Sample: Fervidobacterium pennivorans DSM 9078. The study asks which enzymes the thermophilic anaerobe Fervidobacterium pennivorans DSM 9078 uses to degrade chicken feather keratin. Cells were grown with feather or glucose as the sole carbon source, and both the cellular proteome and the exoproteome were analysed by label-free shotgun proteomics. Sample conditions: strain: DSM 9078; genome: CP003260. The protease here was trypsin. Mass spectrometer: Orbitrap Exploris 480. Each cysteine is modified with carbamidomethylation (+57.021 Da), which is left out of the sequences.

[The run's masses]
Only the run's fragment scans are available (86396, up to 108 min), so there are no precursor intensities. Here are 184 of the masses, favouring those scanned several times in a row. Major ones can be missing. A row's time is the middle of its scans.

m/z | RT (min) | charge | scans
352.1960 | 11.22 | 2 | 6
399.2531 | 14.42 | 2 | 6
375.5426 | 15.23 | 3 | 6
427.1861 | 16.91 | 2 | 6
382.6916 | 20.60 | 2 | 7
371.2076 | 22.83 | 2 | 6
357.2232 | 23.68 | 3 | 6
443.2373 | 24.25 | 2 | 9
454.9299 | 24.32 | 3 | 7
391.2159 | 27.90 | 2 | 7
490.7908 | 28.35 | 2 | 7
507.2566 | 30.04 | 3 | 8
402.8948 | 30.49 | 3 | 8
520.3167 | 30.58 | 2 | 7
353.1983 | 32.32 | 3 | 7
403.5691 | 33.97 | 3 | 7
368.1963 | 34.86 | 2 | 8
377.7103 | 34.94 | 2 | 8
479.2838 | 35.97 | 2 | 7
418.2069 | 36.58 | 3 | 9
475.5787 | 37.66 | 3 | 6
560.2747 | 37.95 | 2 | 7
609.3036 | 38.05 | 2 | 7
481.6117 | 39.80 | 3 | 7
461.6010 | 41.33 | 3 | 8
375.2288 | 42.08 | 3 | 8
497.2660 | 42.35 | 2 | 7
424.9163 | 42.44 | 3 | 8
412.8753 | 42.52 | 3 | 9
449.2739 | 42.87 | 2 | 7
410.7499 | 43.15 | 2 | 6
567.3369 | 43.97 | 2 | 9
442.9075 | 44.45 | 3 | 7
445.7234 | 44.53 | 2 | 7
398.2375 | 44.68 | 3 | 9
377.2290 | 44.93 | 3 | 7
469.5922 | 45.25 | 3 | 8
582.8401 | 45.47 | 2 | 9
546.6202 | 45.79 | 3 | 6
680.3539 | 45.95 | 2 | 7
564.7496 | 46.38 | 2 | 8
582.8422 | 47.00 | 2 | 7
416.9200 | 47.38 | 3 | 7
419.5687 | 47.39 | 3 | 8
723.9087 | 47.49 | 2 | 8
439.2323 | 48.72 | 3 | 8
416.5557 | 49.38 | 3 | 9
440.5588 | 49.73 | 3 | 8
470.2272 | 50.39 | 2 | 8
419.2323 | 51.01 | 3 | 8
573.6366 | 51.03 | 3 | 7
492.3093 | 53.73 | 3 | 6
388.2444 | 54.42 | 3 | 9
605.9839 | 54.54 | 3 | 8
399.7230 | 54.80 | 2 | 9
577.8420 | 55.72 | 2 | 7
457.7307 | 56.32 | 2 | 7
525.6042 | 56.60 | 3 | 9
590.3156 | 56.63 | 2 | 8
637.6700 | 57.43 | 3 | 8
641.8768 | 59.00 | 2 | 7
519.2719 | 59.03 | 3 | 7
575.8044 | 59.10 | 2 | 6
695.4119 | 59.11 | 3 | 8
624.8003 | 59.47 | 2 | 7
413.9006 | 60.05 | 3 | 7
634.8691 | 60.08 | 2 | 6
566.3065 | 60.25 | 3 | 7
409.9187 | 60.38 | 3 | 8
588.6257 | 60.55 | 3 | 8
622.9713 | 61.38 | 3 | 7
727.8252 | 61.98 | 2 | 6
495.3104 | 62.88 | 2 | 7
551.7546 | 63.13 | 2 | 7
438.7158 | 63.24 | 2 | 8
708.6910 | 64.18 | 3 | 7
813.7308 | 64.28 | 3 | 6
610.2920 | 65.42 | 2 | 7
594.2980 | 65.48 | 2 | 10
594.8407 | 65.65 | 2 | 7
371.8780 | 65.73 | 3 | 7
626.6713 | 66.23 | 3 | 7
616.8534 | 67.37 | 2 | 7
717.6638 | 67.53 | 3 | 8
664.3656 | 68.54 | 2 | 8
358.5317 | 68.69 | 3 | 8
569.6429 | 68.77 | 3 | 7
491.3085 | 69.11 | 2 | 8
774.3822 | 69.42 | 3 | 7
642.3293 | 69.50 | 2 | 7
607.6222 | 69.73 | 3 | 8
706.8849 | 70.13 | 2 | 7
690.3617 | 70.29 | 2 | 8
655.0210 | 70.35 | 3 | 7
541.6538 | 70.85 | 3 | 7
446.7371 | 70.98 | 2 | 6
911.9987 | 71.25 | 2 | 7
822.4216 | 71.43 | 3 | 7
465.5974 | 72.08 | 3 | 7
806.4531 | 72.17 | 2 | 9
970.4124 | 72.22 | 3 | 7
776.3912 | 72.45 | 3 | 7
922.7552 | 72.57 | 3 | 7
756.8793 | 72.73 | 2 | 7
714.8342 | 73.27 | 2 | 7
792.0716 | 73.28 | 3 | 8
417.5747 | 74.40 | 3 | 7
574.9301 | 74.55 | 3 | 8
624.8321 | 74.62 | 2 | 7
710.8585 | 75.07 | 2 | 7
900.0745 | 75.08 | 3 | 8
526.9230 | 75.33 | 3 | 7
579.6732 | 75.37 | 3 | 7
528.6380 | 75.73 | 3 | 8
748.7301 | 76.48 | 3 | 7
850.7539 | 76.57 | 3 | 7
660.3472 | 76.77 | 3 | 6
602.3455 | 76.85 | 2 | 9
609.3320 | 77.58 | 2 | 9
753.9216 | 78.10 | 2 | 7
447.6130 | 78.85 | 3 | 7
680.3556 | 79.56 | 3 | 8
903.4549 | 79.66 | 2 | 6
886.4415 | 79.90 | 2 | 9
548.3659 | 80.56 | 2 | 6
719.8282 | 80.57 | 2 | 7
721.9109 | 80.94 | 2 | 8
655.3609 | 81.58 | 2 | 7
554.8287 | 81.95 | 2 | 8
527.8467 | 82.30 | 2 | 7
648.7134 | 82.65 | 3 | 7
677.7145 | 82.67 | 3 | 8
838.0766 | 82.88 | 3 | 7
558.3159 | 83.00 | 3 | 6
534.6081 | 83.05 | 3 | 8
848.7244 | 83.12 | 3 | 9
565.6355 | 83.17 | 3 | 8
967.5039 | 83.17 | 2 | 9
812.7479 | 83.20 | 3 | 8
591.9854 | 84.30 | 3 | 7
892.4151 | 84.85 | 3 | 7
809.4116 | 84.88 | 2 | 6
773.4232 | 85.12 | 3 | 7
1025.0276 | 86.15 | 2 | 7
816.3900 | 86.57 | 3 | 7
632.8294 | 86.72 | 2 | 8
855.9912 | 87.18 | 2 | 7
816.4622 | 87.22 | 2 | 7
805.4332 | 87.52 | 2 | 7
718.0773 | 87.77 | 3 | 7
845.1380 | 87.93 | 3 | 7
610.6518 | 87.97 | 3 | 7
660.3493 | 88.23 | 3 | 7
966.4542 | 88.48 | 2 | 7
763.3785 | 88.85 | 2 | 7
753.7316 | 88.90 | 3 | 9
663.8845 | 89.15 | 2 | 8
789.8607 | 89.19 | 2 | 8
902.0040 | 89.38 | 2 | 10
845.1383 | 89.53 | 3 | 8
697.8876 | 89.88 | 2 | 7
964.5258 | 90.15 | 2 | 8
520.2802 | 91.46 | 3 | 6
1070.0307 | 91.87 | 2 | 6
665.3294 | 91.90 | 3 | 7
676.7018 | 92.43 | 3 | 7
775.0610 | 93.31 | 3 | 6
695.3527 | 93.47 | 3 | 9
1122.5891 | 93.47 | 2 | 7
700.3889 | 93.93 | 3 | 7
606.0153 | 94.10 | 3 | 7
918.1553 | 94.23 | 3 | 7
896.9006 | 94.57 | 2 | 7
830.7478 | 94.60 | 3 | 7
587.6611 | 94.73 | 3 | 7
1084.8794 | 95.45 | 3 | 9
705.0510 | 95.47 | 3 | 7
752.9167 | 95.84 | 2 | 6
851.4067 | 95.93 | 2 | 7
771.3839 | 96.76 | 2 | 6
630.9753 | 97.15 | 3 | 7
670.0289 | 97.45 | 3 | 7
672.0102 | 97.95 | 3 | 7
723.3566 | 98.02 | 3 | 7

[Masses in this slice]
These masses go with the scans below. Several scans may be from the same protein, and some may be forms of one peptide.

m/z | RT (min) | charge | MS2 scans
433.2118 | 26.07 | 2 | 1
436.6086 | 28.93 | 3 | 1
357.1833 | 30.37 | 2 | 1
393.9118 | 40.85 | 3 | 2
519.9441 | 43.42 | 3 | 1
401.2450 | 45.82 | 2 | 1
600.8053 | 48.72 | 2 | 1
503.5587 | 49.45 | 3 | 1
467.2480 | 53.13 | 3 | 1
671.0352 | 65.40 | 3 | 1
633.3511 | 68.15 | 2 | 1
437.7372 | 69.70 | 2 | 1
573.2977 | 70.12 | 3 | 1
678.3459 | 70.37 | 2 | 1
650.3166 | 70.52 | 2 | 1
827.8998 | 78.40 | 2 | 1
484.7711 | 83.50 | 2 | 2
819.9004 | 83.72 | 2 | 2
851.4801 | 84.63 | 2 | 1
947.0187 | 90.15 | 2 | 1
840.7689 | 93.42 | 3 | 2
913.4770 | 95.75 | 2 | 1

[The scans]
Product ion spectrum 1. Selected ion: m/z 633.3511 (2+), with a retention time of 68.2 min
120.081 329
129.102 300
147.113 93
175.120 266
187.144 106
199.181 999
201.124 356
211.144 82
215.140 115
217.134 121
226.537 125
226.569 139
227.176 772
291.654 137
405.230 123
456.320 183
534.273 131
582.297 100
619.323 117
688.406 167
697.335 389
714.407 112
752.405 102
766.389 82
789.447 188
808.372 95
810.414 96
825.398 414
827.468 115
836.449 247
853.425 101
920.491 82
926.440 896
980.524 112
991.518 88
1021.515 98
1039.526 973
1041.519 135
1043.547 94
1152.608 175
Assigned peaks: 175.120 (y1 +R); 405.230 (y3 +MV); 534.273 (y4 +E); 697.335 (y5 +Y); 825.398 (y6 +Q); 926.440 (y7 +T); 1039.526 (y8 +L); 1152.608 (y9 +L); 227.176 (b2 +IL); 808.372 (y6-NH3); 1021.515 (y8-H2O); 199.181 (a2); 187.144 (int. LT-CO); 215.140 (int. LT)
Match: ILLTQYEMVR (99%)
Probable second peptide in the scan: DIPVRNDVAMTGEITLR (3+), giving 789.447 (y7); 810.414 (b7); 920.491 (y8); 980.524 (b9)

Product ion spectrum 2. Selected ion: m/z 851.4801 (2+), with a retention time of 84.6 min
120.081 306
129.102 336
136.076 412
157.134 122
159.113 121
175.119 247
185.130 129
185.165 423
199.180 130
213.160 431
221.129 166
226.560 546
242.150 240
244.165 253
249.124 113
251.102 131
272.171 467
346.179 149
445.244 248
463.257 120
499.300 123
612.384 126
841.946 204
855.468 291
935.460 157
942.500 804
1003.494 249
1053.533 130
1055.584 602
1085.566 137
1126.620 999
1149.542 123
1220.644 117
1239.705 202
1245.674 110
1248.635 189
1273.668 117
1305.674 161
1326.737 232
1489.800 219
Assigned peaks: 175.119 (y1 +R); 272.171 (y2 +P); 499.300 (y4 +NI); 612.384 (y5 +I); 855.468 (y7 +NE); 942.500 (y8 +S); 1055.584 (y9 +L); 1126.620 (y10 +A); 1239.705 (y11 +I); 1326.737 (y12 +S); 1489.800 (y13 +Y); 213.160 (b2 +LV); 463.257 (b4 +YS); 445.244 (b4-H2O); 185.165 (a2); 157.134 (int. IA-CO); 185.130 (int. IA); 251.102 (int. YS); 136.076 (imm. Y)
Match: LVYSIALSNEINIPR (60%); or LVYSIALSNEINLPR (35%)
The I/L forms fit the peaks equally well.

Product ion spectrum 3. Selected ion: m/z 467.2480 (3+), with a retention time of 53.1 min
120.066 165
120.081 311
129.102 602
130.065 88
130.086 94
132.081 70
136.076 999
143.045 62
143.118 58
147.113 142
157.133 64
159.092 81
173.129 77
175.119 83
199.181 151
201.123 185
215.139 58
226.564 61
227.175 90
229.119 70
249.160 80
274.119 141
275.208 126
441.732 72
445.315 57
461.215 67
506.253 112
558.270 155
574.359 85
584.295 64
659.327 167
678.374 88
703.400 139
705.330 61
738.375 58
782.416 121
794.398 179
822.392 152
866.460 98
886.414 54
Assigned peaks: 120.066 (y1 +T); 678.374 (b6); 441.732 (b8++ +FG); 506.253 (b9++ +E); 584.295 (b11++ +VG); 215.139 (y2-H2O); 143.118 (a2); 120.081 (imm. F)
Match: IGVRDHFGEVGLT (80%); or another sequence or form (20%)

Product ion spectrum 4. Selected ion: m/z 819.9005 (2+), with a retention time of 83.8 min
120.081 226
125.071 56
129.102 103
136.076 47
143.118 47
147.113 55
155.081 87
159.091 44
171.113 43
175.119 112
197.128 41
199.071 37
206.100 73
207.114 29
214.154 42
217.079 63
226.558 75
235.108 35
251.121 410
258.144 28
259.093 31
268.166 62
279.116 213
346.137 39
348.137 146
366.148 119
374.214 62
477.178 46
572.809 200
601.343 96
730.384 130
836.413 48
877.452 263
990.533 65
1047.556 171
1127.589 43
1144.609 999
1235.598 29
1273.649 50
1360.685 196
Assigned peaks: 175.119 (y1 +R); 374.214 (y3 +AQ); 601.343 (y5 +NL); 730.384 (y6 +E); 877.452 (y7 +F); 990.533 (y8 +L); 1047.556 (y9 +G); 1144.609 (y10 +P); 572.809 (y10++); 1273.649 (y11 +E); 1360.685 (y12 +S); 279.116 (b2 +MF); 366.148 (b3 +S); 1127.589 (y10-NH3); 348.137 (b3-H2O); 477.178 (b4-H2O); 251.121 (a2); 143.118 (int. GL-CO); 155.081 (int. PG); 171.113 (int. GL); 207.114 (int. FS-CO); 235.108 (int. FS); 268.166 (int. PGL); 120.081 (imm. F)
Match: MFSEPGLFENLAQR (99%)

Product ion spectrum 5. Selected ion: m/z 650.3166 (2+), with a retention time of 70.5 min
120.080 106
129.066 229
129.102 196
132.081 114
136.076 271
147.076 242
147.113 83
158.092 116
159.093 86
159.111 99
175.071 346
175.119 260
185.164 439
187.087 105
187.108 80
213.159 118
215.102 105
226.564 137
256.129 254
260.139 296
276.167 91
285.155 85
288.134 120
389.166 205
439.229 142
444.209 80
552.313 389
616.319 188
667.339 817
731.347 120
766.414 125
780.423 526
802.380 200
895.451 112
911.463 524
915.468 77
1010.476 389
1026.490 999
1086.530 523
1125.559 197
Assigned peaks: 175.119 (y1 +R); 276.167 (y2 +T); 439.229 (y3 +Y); 552.313 (y4 +L); 667.339 (y5 +D); 780.423 (y6 +I); 911.463 (y7 +M); 1026.490 (y8 +D); 1125.559 (y9 +V); 175.071 (b2 +SS); 389.166 (b4 +VD); 158.092 (y1-NH3); 256.129 (b3-H2O); 147.076 (a2); 159.111 (int. SV-CO); 187.108 (int. SV); 215.102 (int. VD); 136.076 (imm. Y)
Match: SSVDMIDLYTR (99%)
Probable second peptide in the scan: VIGNLADWASPR (2+), giving 213.159 (b2); 616.319 (y5); 731.347 (y6); 802.380 (y7); 915.468 (y8); 1086.530 (y10)

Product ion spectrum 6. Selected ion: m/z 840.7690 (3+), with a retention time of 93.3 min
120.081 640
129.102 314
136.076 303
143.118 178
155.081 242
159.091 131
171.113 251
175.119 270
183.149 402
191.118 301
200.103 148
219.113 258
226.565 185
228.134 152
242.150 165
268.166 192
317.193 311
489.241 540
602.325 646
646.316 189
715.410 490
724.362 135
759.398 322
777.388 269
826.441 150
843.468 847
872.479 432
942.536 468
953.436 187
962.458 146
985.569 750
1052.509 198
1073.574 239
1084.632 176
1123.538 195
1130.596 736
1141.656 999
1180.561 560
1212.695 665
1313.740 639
Assigned peaks: 175.119 (y1 +R); 317.193 (y3 +AA); 489.241 (y5 +GD); 602.325 (y6 +I); 715.410 (y7 +I); 843.468 (y8 +Q); 942.536 (y9 +V); 1073.574 (y10 +M); 1130.596 (y11 +G); 219.113 (b2 +AF); 953.436 (b9); 1052.509 (b10 +V); 1123.538 (b11 +A); 1180.561 (b12 +G); 724.362 (b15++ +PIG); 826.441 (y8-NH3); 191.118 (a2); 143.118 (int. VA-CO); 155.081 (int. GP); 171.113 (int. VA); 228.134 (int. VQ); 242.150 (int. QI); 268.166 (int. GPI); 120.081 (imm. F)
Match: AFFGGSKEEVAGPIGMVQIIGDAAR (99%)

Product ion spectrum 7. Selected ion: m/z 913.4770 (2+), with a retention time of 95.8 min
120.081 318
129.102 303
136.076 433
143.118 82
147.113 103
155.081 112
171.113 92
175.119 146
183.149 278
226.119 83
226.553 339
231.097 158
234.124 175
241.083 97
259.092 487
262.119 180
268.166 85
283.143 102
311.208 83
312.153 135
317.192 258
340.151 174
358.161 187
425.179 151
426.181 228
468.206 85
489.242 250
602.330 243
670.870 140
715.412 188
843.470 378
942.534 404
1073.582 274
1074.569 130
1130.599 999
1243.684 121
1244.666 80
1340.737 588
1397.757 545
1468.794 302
Relative to scan 6, the neutral mass is about 694.35 Da lighter. Shared peaks include scan 6's y3, y5, y6, y7, y8, y9, y10 and y11. Moved by the same mass: that scan's b9 to 259.092 (b2 here), b10 to 358.161 (b3 here).
Assigned peaks: 175.119 (y1 +R); 317.192 (y3 +AA); 489.242 (y5 +GD); 602.330 (y6 +I); 715.412 (y7 +I); 843.470 (y8 +Q); 942.534 (y9 +V); 1073.582 (y10 +M); 1130.599 (y11 +G); 1243.684 (y12 +I); 1340.737 (y13 +P); 670.870 (y13++); 1397.757 (y14 +G); 1468.794 (y15 +A); 259.092 (b2 +EE); 358.161 (b3 +V); 241.083 (b2-H2O); 340.151 (b3-H2O); 468.206 (b5-H2O); 231.097 (a2); 143.118 (int. VA-CO); 155.081 (int. GP); 171.113 (int. VA); 226.119 (int. AGP); 268.166 (int. GPI)
Match: EEVAGPIGMVQIIGDAAR (99%)

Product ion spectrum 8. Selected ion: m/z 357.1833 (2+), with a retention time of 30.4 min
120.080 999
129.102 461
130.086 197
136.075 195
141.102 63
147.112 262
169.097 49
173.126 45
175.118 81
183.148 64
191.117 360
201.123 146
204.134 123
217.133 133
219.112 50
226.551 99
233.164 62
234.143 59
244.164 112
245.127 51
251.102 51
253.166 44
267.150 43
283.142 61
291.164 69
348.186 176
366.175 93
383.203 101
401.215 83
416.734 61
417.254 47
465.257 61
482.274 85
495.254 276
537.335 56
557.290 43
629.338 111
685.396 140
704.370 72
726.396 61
Assigned peaks: 147.112 (y1 +K); 234.143 (y2 +S); 291.164 (y3 +G); 348.186 (y4 +G); 495.254 (y5 +F); 219.112 (b2 +AF); 366.175 (b3 +F); 129.102 (y1-H2O); 130.086 (y1-NH3); 191.117 (a2); 120.080 (imm. F)
Match: AFFGGSK (99%)

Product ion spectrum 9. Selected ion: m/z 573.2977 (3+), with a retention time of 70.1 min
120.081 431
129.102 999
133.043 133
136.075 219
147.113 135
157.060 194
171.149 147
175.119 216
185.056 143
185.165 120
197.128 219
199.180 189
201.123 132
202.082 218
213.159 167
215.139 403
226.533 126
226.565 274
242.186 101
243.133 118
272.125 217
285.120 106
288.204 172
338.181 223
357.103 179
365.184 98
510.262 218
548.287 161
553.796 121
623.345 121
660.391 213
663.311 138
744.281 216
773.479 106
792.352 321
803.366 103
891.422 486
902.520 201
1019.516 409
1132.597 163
Assigned peaks: 175.119 (y1 +R); 288.204 (y2 +I); 548.287 (y4 +ME); 663.311 (y5 +D); 792.352 (y6 +E); 891.422 (y7 +V); 1019.516 (y8 +K); 510.262 (y8++); 1132.597 (y9 +I); 623.345 (y10++ +L); 202.082 (b2 +SN); 185.056 (b2-NH3); 357.103 (b4-NH3); 272.125 (int. GDV)
Match: SNGDVLIKVEDMEIR (99%)

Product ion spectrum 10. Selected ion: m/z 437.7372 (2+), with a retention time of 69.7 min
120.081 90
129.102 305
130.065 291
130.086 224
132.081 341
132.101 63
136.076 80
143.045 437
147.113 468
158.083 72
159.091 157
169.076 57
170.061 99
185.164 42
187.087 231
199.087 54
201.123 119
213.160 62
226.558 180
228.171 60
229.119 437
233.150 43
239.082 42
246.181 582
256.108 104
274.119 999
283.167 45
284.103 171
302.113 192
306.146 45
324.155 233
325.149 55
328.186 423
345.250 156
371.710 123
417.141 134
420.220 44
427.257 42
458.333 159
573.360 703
Assigned peaks: 147.113 (y1 +K); 246.181 (y2 +V); 345.250 (y3 +V); 458.333 (y4 +L); 573.360 (y5 +D); 302.113 (b2 +DW); 417.141 (b3 +D); 129.102 (y1-H2O); 130.086 (y1-NH3); 228.171 (y2-H2O); 371.710 (y6-NH3++); 284.103 (b2-H2O); 274.119 (a2); 185.164 (int. LV-CO); 201.123 (int. DL-CO); 213.160 (int. LV); 229.119 (int. DL); 328.186 (int. DLV); 427.257 (int. DLVV); 159.091 (imm. W)
Match: DWDLVVK (99%)

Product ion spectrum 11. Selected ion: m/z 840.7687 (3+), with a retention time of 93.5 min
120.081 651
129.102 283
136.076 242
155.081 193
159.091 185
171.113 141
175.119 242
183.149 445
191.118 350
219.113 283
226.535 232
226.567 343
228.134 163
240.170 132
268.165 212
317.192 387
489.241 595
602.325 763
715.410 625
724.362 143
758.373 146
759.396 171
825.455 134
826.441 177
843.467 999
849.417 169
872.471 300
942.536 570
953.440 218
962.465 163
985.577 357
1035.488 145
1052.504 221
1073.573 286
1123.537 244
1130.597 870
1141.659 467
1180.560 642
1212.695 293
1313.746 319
The same precursor as scan 6 and at about the same time. Shared peaks include that scan's y3, y5, y6, y7, y8, y9, y10 and y11.
Assigned peaks: 175.119 (y1 +R); 317.192 (y3 +AA); 489.241 (y5 +GD); 602.325 (y6 +I); 715.410 (y7 +I); 843.467 (y8 +Q); 942.536 (y9 +V); 1073.573 (y10 +M); 1130.597 (y11 +G); 219.113 (b2 +AF); 953.440 (b9); 1052.504 (b10 +V); 1123.537 (b11 +A); 1180.560 (b12 +G); 724.362 (b15++ +PIG); 825.455 (y8-H2O); 826.441 (y8-NH3); 191.118 (a2); 155.081 (int. GP); 171.113 (int. VA); 228.134 (int. VQ); 268.165 (int. GPI); 120.081 (imm. F)
Match: AFFGGSKEEVAGPIGMVQIIGDAAR (99%)

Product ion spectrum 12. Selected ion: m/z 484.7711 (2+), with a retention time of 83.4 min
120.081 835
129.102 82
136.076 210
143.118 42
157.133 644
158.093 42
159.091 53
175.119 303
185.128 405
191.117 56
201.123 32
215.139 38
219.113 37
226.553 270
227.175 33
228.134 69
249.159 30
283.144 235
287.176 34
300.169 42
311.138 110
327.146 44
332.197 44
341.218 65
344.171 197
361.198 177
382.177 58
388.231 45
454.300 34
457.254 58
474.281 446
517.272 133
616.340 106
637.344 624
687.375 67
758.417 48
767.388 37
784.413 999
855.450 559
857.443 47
Assigned peaks: 175.119 (y1 +R); 361.198 (y2 +W); 474.281 (y3 +I); 637.344 (y4 +Y); 784.413 (y5 +F); 855.450 (y6 +A); 185.128 (b2 +LA); 332.197 (b3 +F); 158.093 (y1-NH3); 344.171 (y2-NH3); 457.254 (y3-NH3); 767.388 (y5-NH3); 157.133 (a2); 191.117 (int. AF-CO); 219.113 (int. AF); 283.144 (int. FY-CO); 300.169 (int. IW); 311.138 (int. FY); 382.177 (int. AFY); 120.081 (imm. F); 136.076 (imm. Y); 159.091 (imm. W)
Match: LAFYIWR (99%)

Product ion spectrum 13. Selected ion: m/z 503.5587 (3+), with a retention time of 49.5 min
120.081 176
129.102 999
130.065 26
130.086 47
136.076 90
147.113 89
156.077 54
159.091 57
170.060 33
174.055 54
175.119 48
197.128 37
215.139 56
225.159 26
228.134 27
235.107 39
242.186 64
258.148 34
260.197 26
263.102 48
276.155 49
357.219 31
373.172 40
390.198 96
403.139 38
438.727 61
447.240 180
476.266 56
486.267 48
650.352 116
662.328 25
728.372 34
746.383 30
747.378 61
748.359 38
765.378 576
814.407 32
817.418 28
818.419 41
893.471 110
Assigned peaks: 175.119 (y1 +R); 476.266 (y4 +GIM); 662.328 (y6 +DA); 120.081 (imm. F)
Match: GGTHMSFEDAGIMR (60%); or EGDYEYVYNDIK at M+1 (5%); or another sequence or form (35%)
The evidence is split between these peptides.

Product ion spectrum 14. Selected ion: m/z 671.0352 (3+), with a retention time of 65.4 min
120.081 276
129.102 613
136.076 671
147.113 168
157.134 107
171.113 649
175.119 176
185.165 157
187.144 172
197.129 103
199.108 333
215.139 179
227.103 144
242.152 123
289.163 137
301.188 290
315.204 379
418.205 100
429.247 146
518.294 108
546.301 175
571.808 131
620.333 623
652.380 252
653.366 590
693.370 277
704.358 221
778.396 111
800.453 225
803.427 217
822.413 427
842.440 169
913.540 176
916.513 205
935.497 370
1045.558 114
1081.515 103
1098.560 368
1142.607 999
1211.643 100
Assigned peaks: 175.119 (y1 +R); 289.163 (y2 +N); 418.205 (y3 +E); 546.301 (y4 +K); 693.370 (y5 +F); 822.413 (y6 +E); 935.497 (y7 +L); 1098.560 (y8 +Y); 1211.643 (y9 +I); 778.396 (y12++ +DTQ); 842.440 (y13++ +K); 215.139 (b2 +LT); 800.453 (b7); 913.540 (b8 +I); 197.129 (b2-H2O); 187.144 (a2); 120.081 (imm. F); 136.076 (imm. Y)
Match: LTLKDTQIYLEFKENR (99%)
Probable second peptide in the scan: TPPELVADITER (2+), giving 199.108 (b2); 518.294 (y4); 704.358 (y6); 803.427 (y7); 916.513 (y8); 1045.558 (y9); 1142.607 (y10)

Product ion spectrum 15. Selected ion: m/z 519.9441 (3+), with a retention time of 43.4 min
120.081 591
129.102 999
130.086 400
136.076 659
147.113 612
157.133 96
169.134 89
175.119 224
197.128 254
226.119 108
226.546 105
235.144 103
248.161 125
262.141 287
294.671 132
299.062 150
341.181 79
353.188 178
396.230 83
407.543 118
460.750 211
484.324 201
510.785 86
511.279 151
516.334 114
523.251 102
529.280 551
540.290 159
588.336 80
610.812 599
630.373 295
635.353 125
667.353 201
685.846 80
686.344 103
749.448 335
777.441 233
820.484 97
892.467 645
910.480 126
Assigned peaks: 175.119 (y1 +R); 635.353 (y5); 396.230 (y6++ +R); 460.750 (y7++ +E); 529.280 (y8++ +H); 610.812 (y9++ +Y); 407.543 (y9+++); 667.353 (y10++ +I); 197.128 (a2); 136.076 (imm. Y)
Match: [-17.0265]-QIIYHERPVYTR (99%)

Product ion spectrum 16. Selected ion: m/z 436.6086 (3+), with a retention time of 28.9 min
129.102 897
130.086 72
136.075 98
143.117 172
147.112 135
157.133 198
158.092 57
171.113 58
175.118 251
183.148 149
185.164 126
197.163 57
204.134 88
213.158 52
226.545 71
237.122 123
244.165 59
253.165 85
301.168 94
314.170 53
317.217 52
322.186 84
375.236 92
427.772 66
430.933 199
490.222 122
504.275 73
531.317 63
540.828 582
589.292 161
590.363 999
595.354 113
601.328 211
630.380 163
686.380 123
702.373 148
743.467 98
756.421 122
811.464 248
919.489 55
Assigned peaks: 175.118 (y1 +R); 375.236 (y3 +SL); 504.275 (y4 +E); 601.328 (y5 +P); 301.168 (y5++); 811.464 (y7 +PL); 540.828 (y9++ +LR); 590.363 (y10++ +V); 158.092 (y1-NH3); 430.933 (precursor-NH3+++); 185.164 (int. VL-CO); 213.158 (int. VL)
Match: KVLRPLPESLR (99%)

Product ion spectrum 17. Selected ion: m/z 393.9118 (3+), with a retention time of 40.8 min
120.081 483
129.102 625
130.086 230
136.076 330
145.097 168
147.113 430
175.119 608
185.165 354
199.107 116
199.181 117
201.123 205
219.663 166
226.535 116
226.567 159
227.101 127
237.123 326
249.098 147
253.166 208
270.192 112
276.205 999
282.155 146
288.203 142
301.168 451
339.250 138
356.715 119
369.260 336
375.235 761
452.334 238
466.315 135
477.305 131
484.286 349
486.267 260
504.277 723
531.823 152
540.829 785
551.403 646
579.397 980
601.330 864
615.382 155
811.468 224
Relative to scan 16, the neutral mass is about 128.09 Da lighter. The peaks in common include that scan's y1, y3, y4, y5, y5++, y7 and y9++.
Assigned peaks: 175.119 (y1 +R); 288.203 (y2 +L); 375.235 (y3 +S); 504.277 (y4 +E); 601.330 (y5 +P); 301.168 (y5++); 811.468 (y7 +PL); 484.286 (y8++ +R); 540.829 (y9++ +L); 369.260 (b3 +VLR); 466.315 (b4 +P); 579.397 (b5 +L); 270.192 (y2-H2O); 486.267 (y4-H2O); 531.823 (y9-H2O++); 185.165 (a2); 551.403 (a5); 199.107 (int. PE-CO); 201.123 (int. SL); 227.101 (int. PE)
Match: VLRPLPESLR (99%)

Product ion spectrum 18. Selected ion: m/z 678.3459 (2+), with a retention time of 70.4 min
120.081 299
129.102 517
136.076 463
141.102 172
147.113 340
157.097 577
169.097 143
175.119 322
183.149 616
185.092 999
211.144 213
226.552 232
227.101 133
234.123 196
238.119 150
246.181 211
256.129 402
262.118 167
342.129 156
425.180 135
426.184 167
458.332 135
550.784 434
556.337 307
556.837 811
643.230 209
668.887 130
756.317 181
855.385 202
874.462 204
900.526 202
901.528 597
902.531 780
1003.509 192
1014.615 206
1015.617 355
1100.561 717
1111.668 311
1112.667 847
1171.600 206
Against scan 10, the neutral mass is about 481.22 Da heavier. Recurring here: that scan's y1, y2 and y4.
Assigned peaks: 147.113 (y1 +K); 246.181 (y2 +V); 458.332 (y4 +LV); 874.462 (y7 +DWD); 1003.509 (y8 +E); 1100.561 (y9 +P); 550.784 (y9++); 1171.600 (y10 +A); 185.092 (b2 +SP); 256.129 (b3 +A); 129.102 (y1-H2O); 556.337 (y5-NH3); 238.119 (b3-H2O); 157.097 (a2); 342.129 (int. PED); 756.317 (int. PEDWDL)
Match: SPAPEDWDLVVK (99%)

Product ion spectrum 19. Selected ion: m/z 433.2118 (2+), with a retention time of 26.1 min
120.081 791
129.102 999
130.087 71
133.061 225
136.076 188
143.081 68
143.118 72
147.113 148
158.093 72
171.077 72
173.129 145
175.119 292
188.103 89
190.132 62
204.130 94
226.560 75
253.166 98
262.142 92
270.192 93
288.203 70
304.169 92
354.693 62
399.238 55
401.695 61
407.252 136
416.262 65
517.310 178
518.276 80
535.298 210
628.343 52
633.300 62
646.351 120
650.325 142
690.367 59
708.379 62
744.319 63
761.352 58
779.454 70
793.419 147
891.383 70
Assigned peaks: 133.061 (y1 +N); 535.298 (y4 +FRV); 650.325 (y5 +D); 518.276 (y4-NH3); 633.300 (y5-NH3); 188.103 (a2); 120.081 (imm. F)
Match: NTDFRVN (95%)

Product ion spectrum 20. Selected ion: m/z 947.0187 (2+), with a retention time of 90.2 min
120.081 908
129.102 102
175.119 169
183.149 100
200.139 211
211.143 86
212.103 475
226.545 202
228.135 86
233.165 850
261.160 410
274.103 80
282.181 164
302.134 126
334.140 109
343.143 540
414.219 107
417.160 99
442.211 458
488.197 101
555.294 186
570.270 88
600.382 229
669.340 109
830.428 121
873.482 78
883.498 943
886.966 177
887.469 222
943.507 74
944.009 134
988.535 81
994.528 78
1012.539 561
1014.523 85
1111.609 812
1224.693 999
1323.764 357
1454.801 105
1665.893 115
Assigned peaks: 175.119 (y1 +R); 600.382 (y5); 883.498 (y8 +PAD); 1012.539 (y9 +E); 1111.609 (y10 +V); 1224.693 (y11 +I); 1323.764 (y12 +V); 1454.801 (y13 +M); 1665.893 (y15 +PN); 228.135 (b2 +NL); 570.270 (b5 +PNM); 669.340 (b6 +V); 994.528 (y9-H2O); 200.139 (a2); 183.149 (int. LP-CO); 211.143 (int. LP); 212.103 (int. PN); 343.143 (int. PNM); 442.211 (int. PNMV); 555.294 (int. PNMVI)
Match: NLPNMVIVEPADAIQLR (99%)

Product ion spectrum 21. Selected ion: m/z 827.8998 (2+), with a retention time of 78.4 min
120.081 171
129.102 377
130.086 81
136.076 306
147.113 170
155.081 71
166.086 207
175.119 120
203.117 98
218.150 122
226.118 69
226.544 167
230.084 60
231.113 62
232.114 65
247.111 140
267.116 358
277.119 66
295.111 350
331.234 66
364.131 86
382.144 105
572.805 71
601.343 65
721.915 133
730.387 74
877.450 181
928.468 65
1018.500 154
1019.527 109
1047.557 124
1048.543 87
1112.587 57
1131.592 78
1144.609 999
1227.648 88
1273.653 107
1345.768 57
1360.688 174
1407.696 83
Against scan 4, the neutral mass is about 16.00 Da heavier. The peaks in common include scan 4's y5, y6, y7, y9, y10, y10++, y11 and y12. Moved by the same mass: that scan's b2 to 295.111, b3 to 382.144.
Assigned peaks: 175.119 (y1 +R); 601.343 (y5); 730.387 (y6 +E); 877.450 (y7 +F); 1047.557 (y9 +GL); 1144.609 (y10 +P); 572.805 (y10++); 1273.653 (y11 +E); 1360.688 (y12 +S); 295.111 (b2 +M[+15.9949]F); 382.144 (b3 +S); 231.113 (b2-CH4SO); 364.131 (b3-H2O); 267.116 (a2); 155.081 (int. PG); 277.119 (int. FE); 120.081 (imm. F)
Match: M[+15.9949]FSEPGLFENLAQR (99%)
Probable second peptide in the scan: VM[+15.9949]FEIGGVDEETAIK (2+), giving 147.113 (y1); 247.111 (b2); 331.234 (y3); 1018.500 (y10); 1131.592 (y11); 1407.696 (y13)

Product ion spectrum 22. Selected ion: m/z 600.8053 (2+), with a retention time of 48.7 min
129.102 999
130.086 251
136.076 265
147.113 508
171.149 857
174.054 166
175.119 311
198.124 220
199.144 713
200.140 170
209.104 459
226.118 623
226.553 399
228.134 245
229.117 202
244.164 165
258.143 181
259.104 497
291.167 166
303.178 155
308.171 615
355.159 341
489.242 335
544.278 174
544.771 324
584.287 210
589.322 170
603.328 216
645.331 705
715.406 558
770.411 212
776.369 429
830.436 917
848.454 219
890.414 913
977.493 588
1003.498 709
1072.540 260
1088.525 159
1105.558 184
Assigned peaks: 175.119 (y1 +R); 770.411 (y7); 229.117 (b2 +ID)
Match: IDAMGVVPNER (50%); or another sequence or form (50%)
Probable second peptide in the scan: VVINMGVGEGAR (2+), giving 199.144 (b2); 303.178 (y3); 489.242 (y5); 645.331 (y7); 776.369 (y8); 890.414 (y9); 1003.498 (y10)

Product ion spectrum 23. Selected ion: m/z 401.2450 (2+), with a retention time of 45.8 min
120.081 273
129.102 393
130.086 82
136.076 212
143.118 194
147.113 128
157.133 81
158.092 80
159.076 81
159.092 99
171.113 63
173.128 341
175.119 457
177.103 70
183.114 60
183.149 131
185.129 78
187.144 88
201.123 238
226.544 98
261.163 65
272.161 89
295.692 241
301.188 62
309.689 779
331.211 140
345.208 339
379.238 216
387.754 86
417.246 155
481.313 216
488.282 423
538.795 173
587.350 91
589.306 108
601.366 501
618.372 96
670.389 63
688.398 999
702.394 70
Assigned peaks: 175.119 (y1 +R); 417.246 (y3 +IE); 488.282 (y4 +A); 601.366 (y5 +L); 301.188 (y5++); 688.398 (y6 +S); 201.123 (b2 +IS); 158.092 (y1-NH3); 670.389 (y6-H2O); 183.114 (b2-H2O); 173.128 (a2); 157.133 (int. LA-CO); 185.129 (int. LA); 272.161 (int. SLA)
Match: ISLAIER (90%)

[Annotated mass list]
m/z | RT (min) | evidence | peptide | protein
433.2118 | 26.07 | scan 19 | NTDFRVN | Membrane-associated Zn-dependent protease (H9UBC7)
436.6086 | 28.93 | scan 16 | KVLRPLPESLR | Membrane-associated Zn-dependent protease (H9UBC7)
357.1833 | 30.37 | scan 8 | AFFGGSK | Membrane-associated Zn-dependent protease (H9UBC7)
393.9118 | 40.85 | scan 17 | VLRPLPESLR | Membrane-associated Zn-dependent protease (H9UBC7)
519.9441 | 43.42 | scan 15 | [-17.0265]-QIIYHERPVYTR | Transketolase, alpha subunit (H9UCS7)
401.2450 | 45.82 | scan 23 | ISLAIER | Membrane-associated Zn-dependent protease (H9UBC7)
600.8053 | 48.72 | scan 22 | IDAMGVVPNER (only a guess) | Acetyltransferase (H9UBW9), if the peptide is right
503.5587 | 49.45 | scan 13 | GGTHMSFEDAGIMR (uncertain) | Transketolase, alpha subunit (H9UCS7), if the peptide is right
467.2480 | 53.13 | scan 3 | IGVRDHFGEVGLT (uncertain) | Transketolase, alpha subunit (H9UCS7), if the peptide is right
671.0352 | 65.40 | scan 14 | LTLKDTQIYLEFKENR | Membrane-associated Zn-dependent protease (H9UBC7)
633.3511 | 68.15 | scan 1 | ILLTQYEMVR | Acetyltransferase (H9UBW9)
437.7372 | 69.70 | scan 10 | DWDLVVK | Acetyltransferase (H9UBW9)
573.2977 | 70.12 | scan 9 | SNGDVLIKVEDMEIR | Membrane-associated Zn-dependent protease (H9UBC7)
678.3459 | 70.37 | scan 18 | SPAPEDWDLVVK | Acetyltransferase (H9UBW9)
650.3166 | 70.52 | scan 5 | SSVDMIDLYTR | Membrane-associated Zn-dependent protease (H9UBC7)
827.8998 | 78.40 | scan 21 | M[+15.9949]FSEPGLFENLAQR | Membrane-associated Zn-dependent protease (H9UBC7)
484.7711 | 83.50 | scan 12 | LAFYIWR | Membrane-associated Zn-dependent protease (H9UBC7)
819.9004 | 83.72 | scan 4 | MFSEPGLFENLAQR | Membrane-associated Zn-dependent protease (H9UBC7)
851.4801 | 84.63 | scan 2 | LVYSIALSNEINIPR (I or L uncertain) | Acetyltransferase (H9UBW9)
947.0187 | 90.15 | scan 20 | NLPNMVIVEPADAIQLR | Transketolase, alpha subunit (H9UCS7)
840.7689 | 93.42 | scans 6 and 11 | AFFGGSKEEVAGPIGMVQIIGDAAR | Membrane-associated Zn-dependent protease (H9UBC7)
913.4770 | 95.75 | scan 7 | EEVAGPIGMVQIIGDAAR | Membrane-associated Zn-dependent protease (H9UBC7)

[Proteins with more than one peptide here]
- Scans 1, 2, 10 and 18: 4 peptides of Acetyltransferase (Ferpe_0900, H9UBW9). These scans cover residues 160-174, 225-236 and 273-282 of its 284 residues. Scan 22 may belong here too.
- Scans 4, 5, 6, 7, 8, 9, 11, 12, 14, 16, 17, 19, 21 and 23: 12 peptides of Membrane-associated Zn-dependent protease (Ferpe_0697, H9UBC7). These scans cover residues 53-59, 272-313, 316-326, 348-361, 370-376, 380-386 and 391-415 of its 495 residues.
- Scans 15 and 20: 2 peptides of Transketolase, alpha subunit (Ferpe_1232, H9UCS7). These scans cover residues 141-157 and 162-173 of its 322 residues. Scans 3 and 13 may belong here too.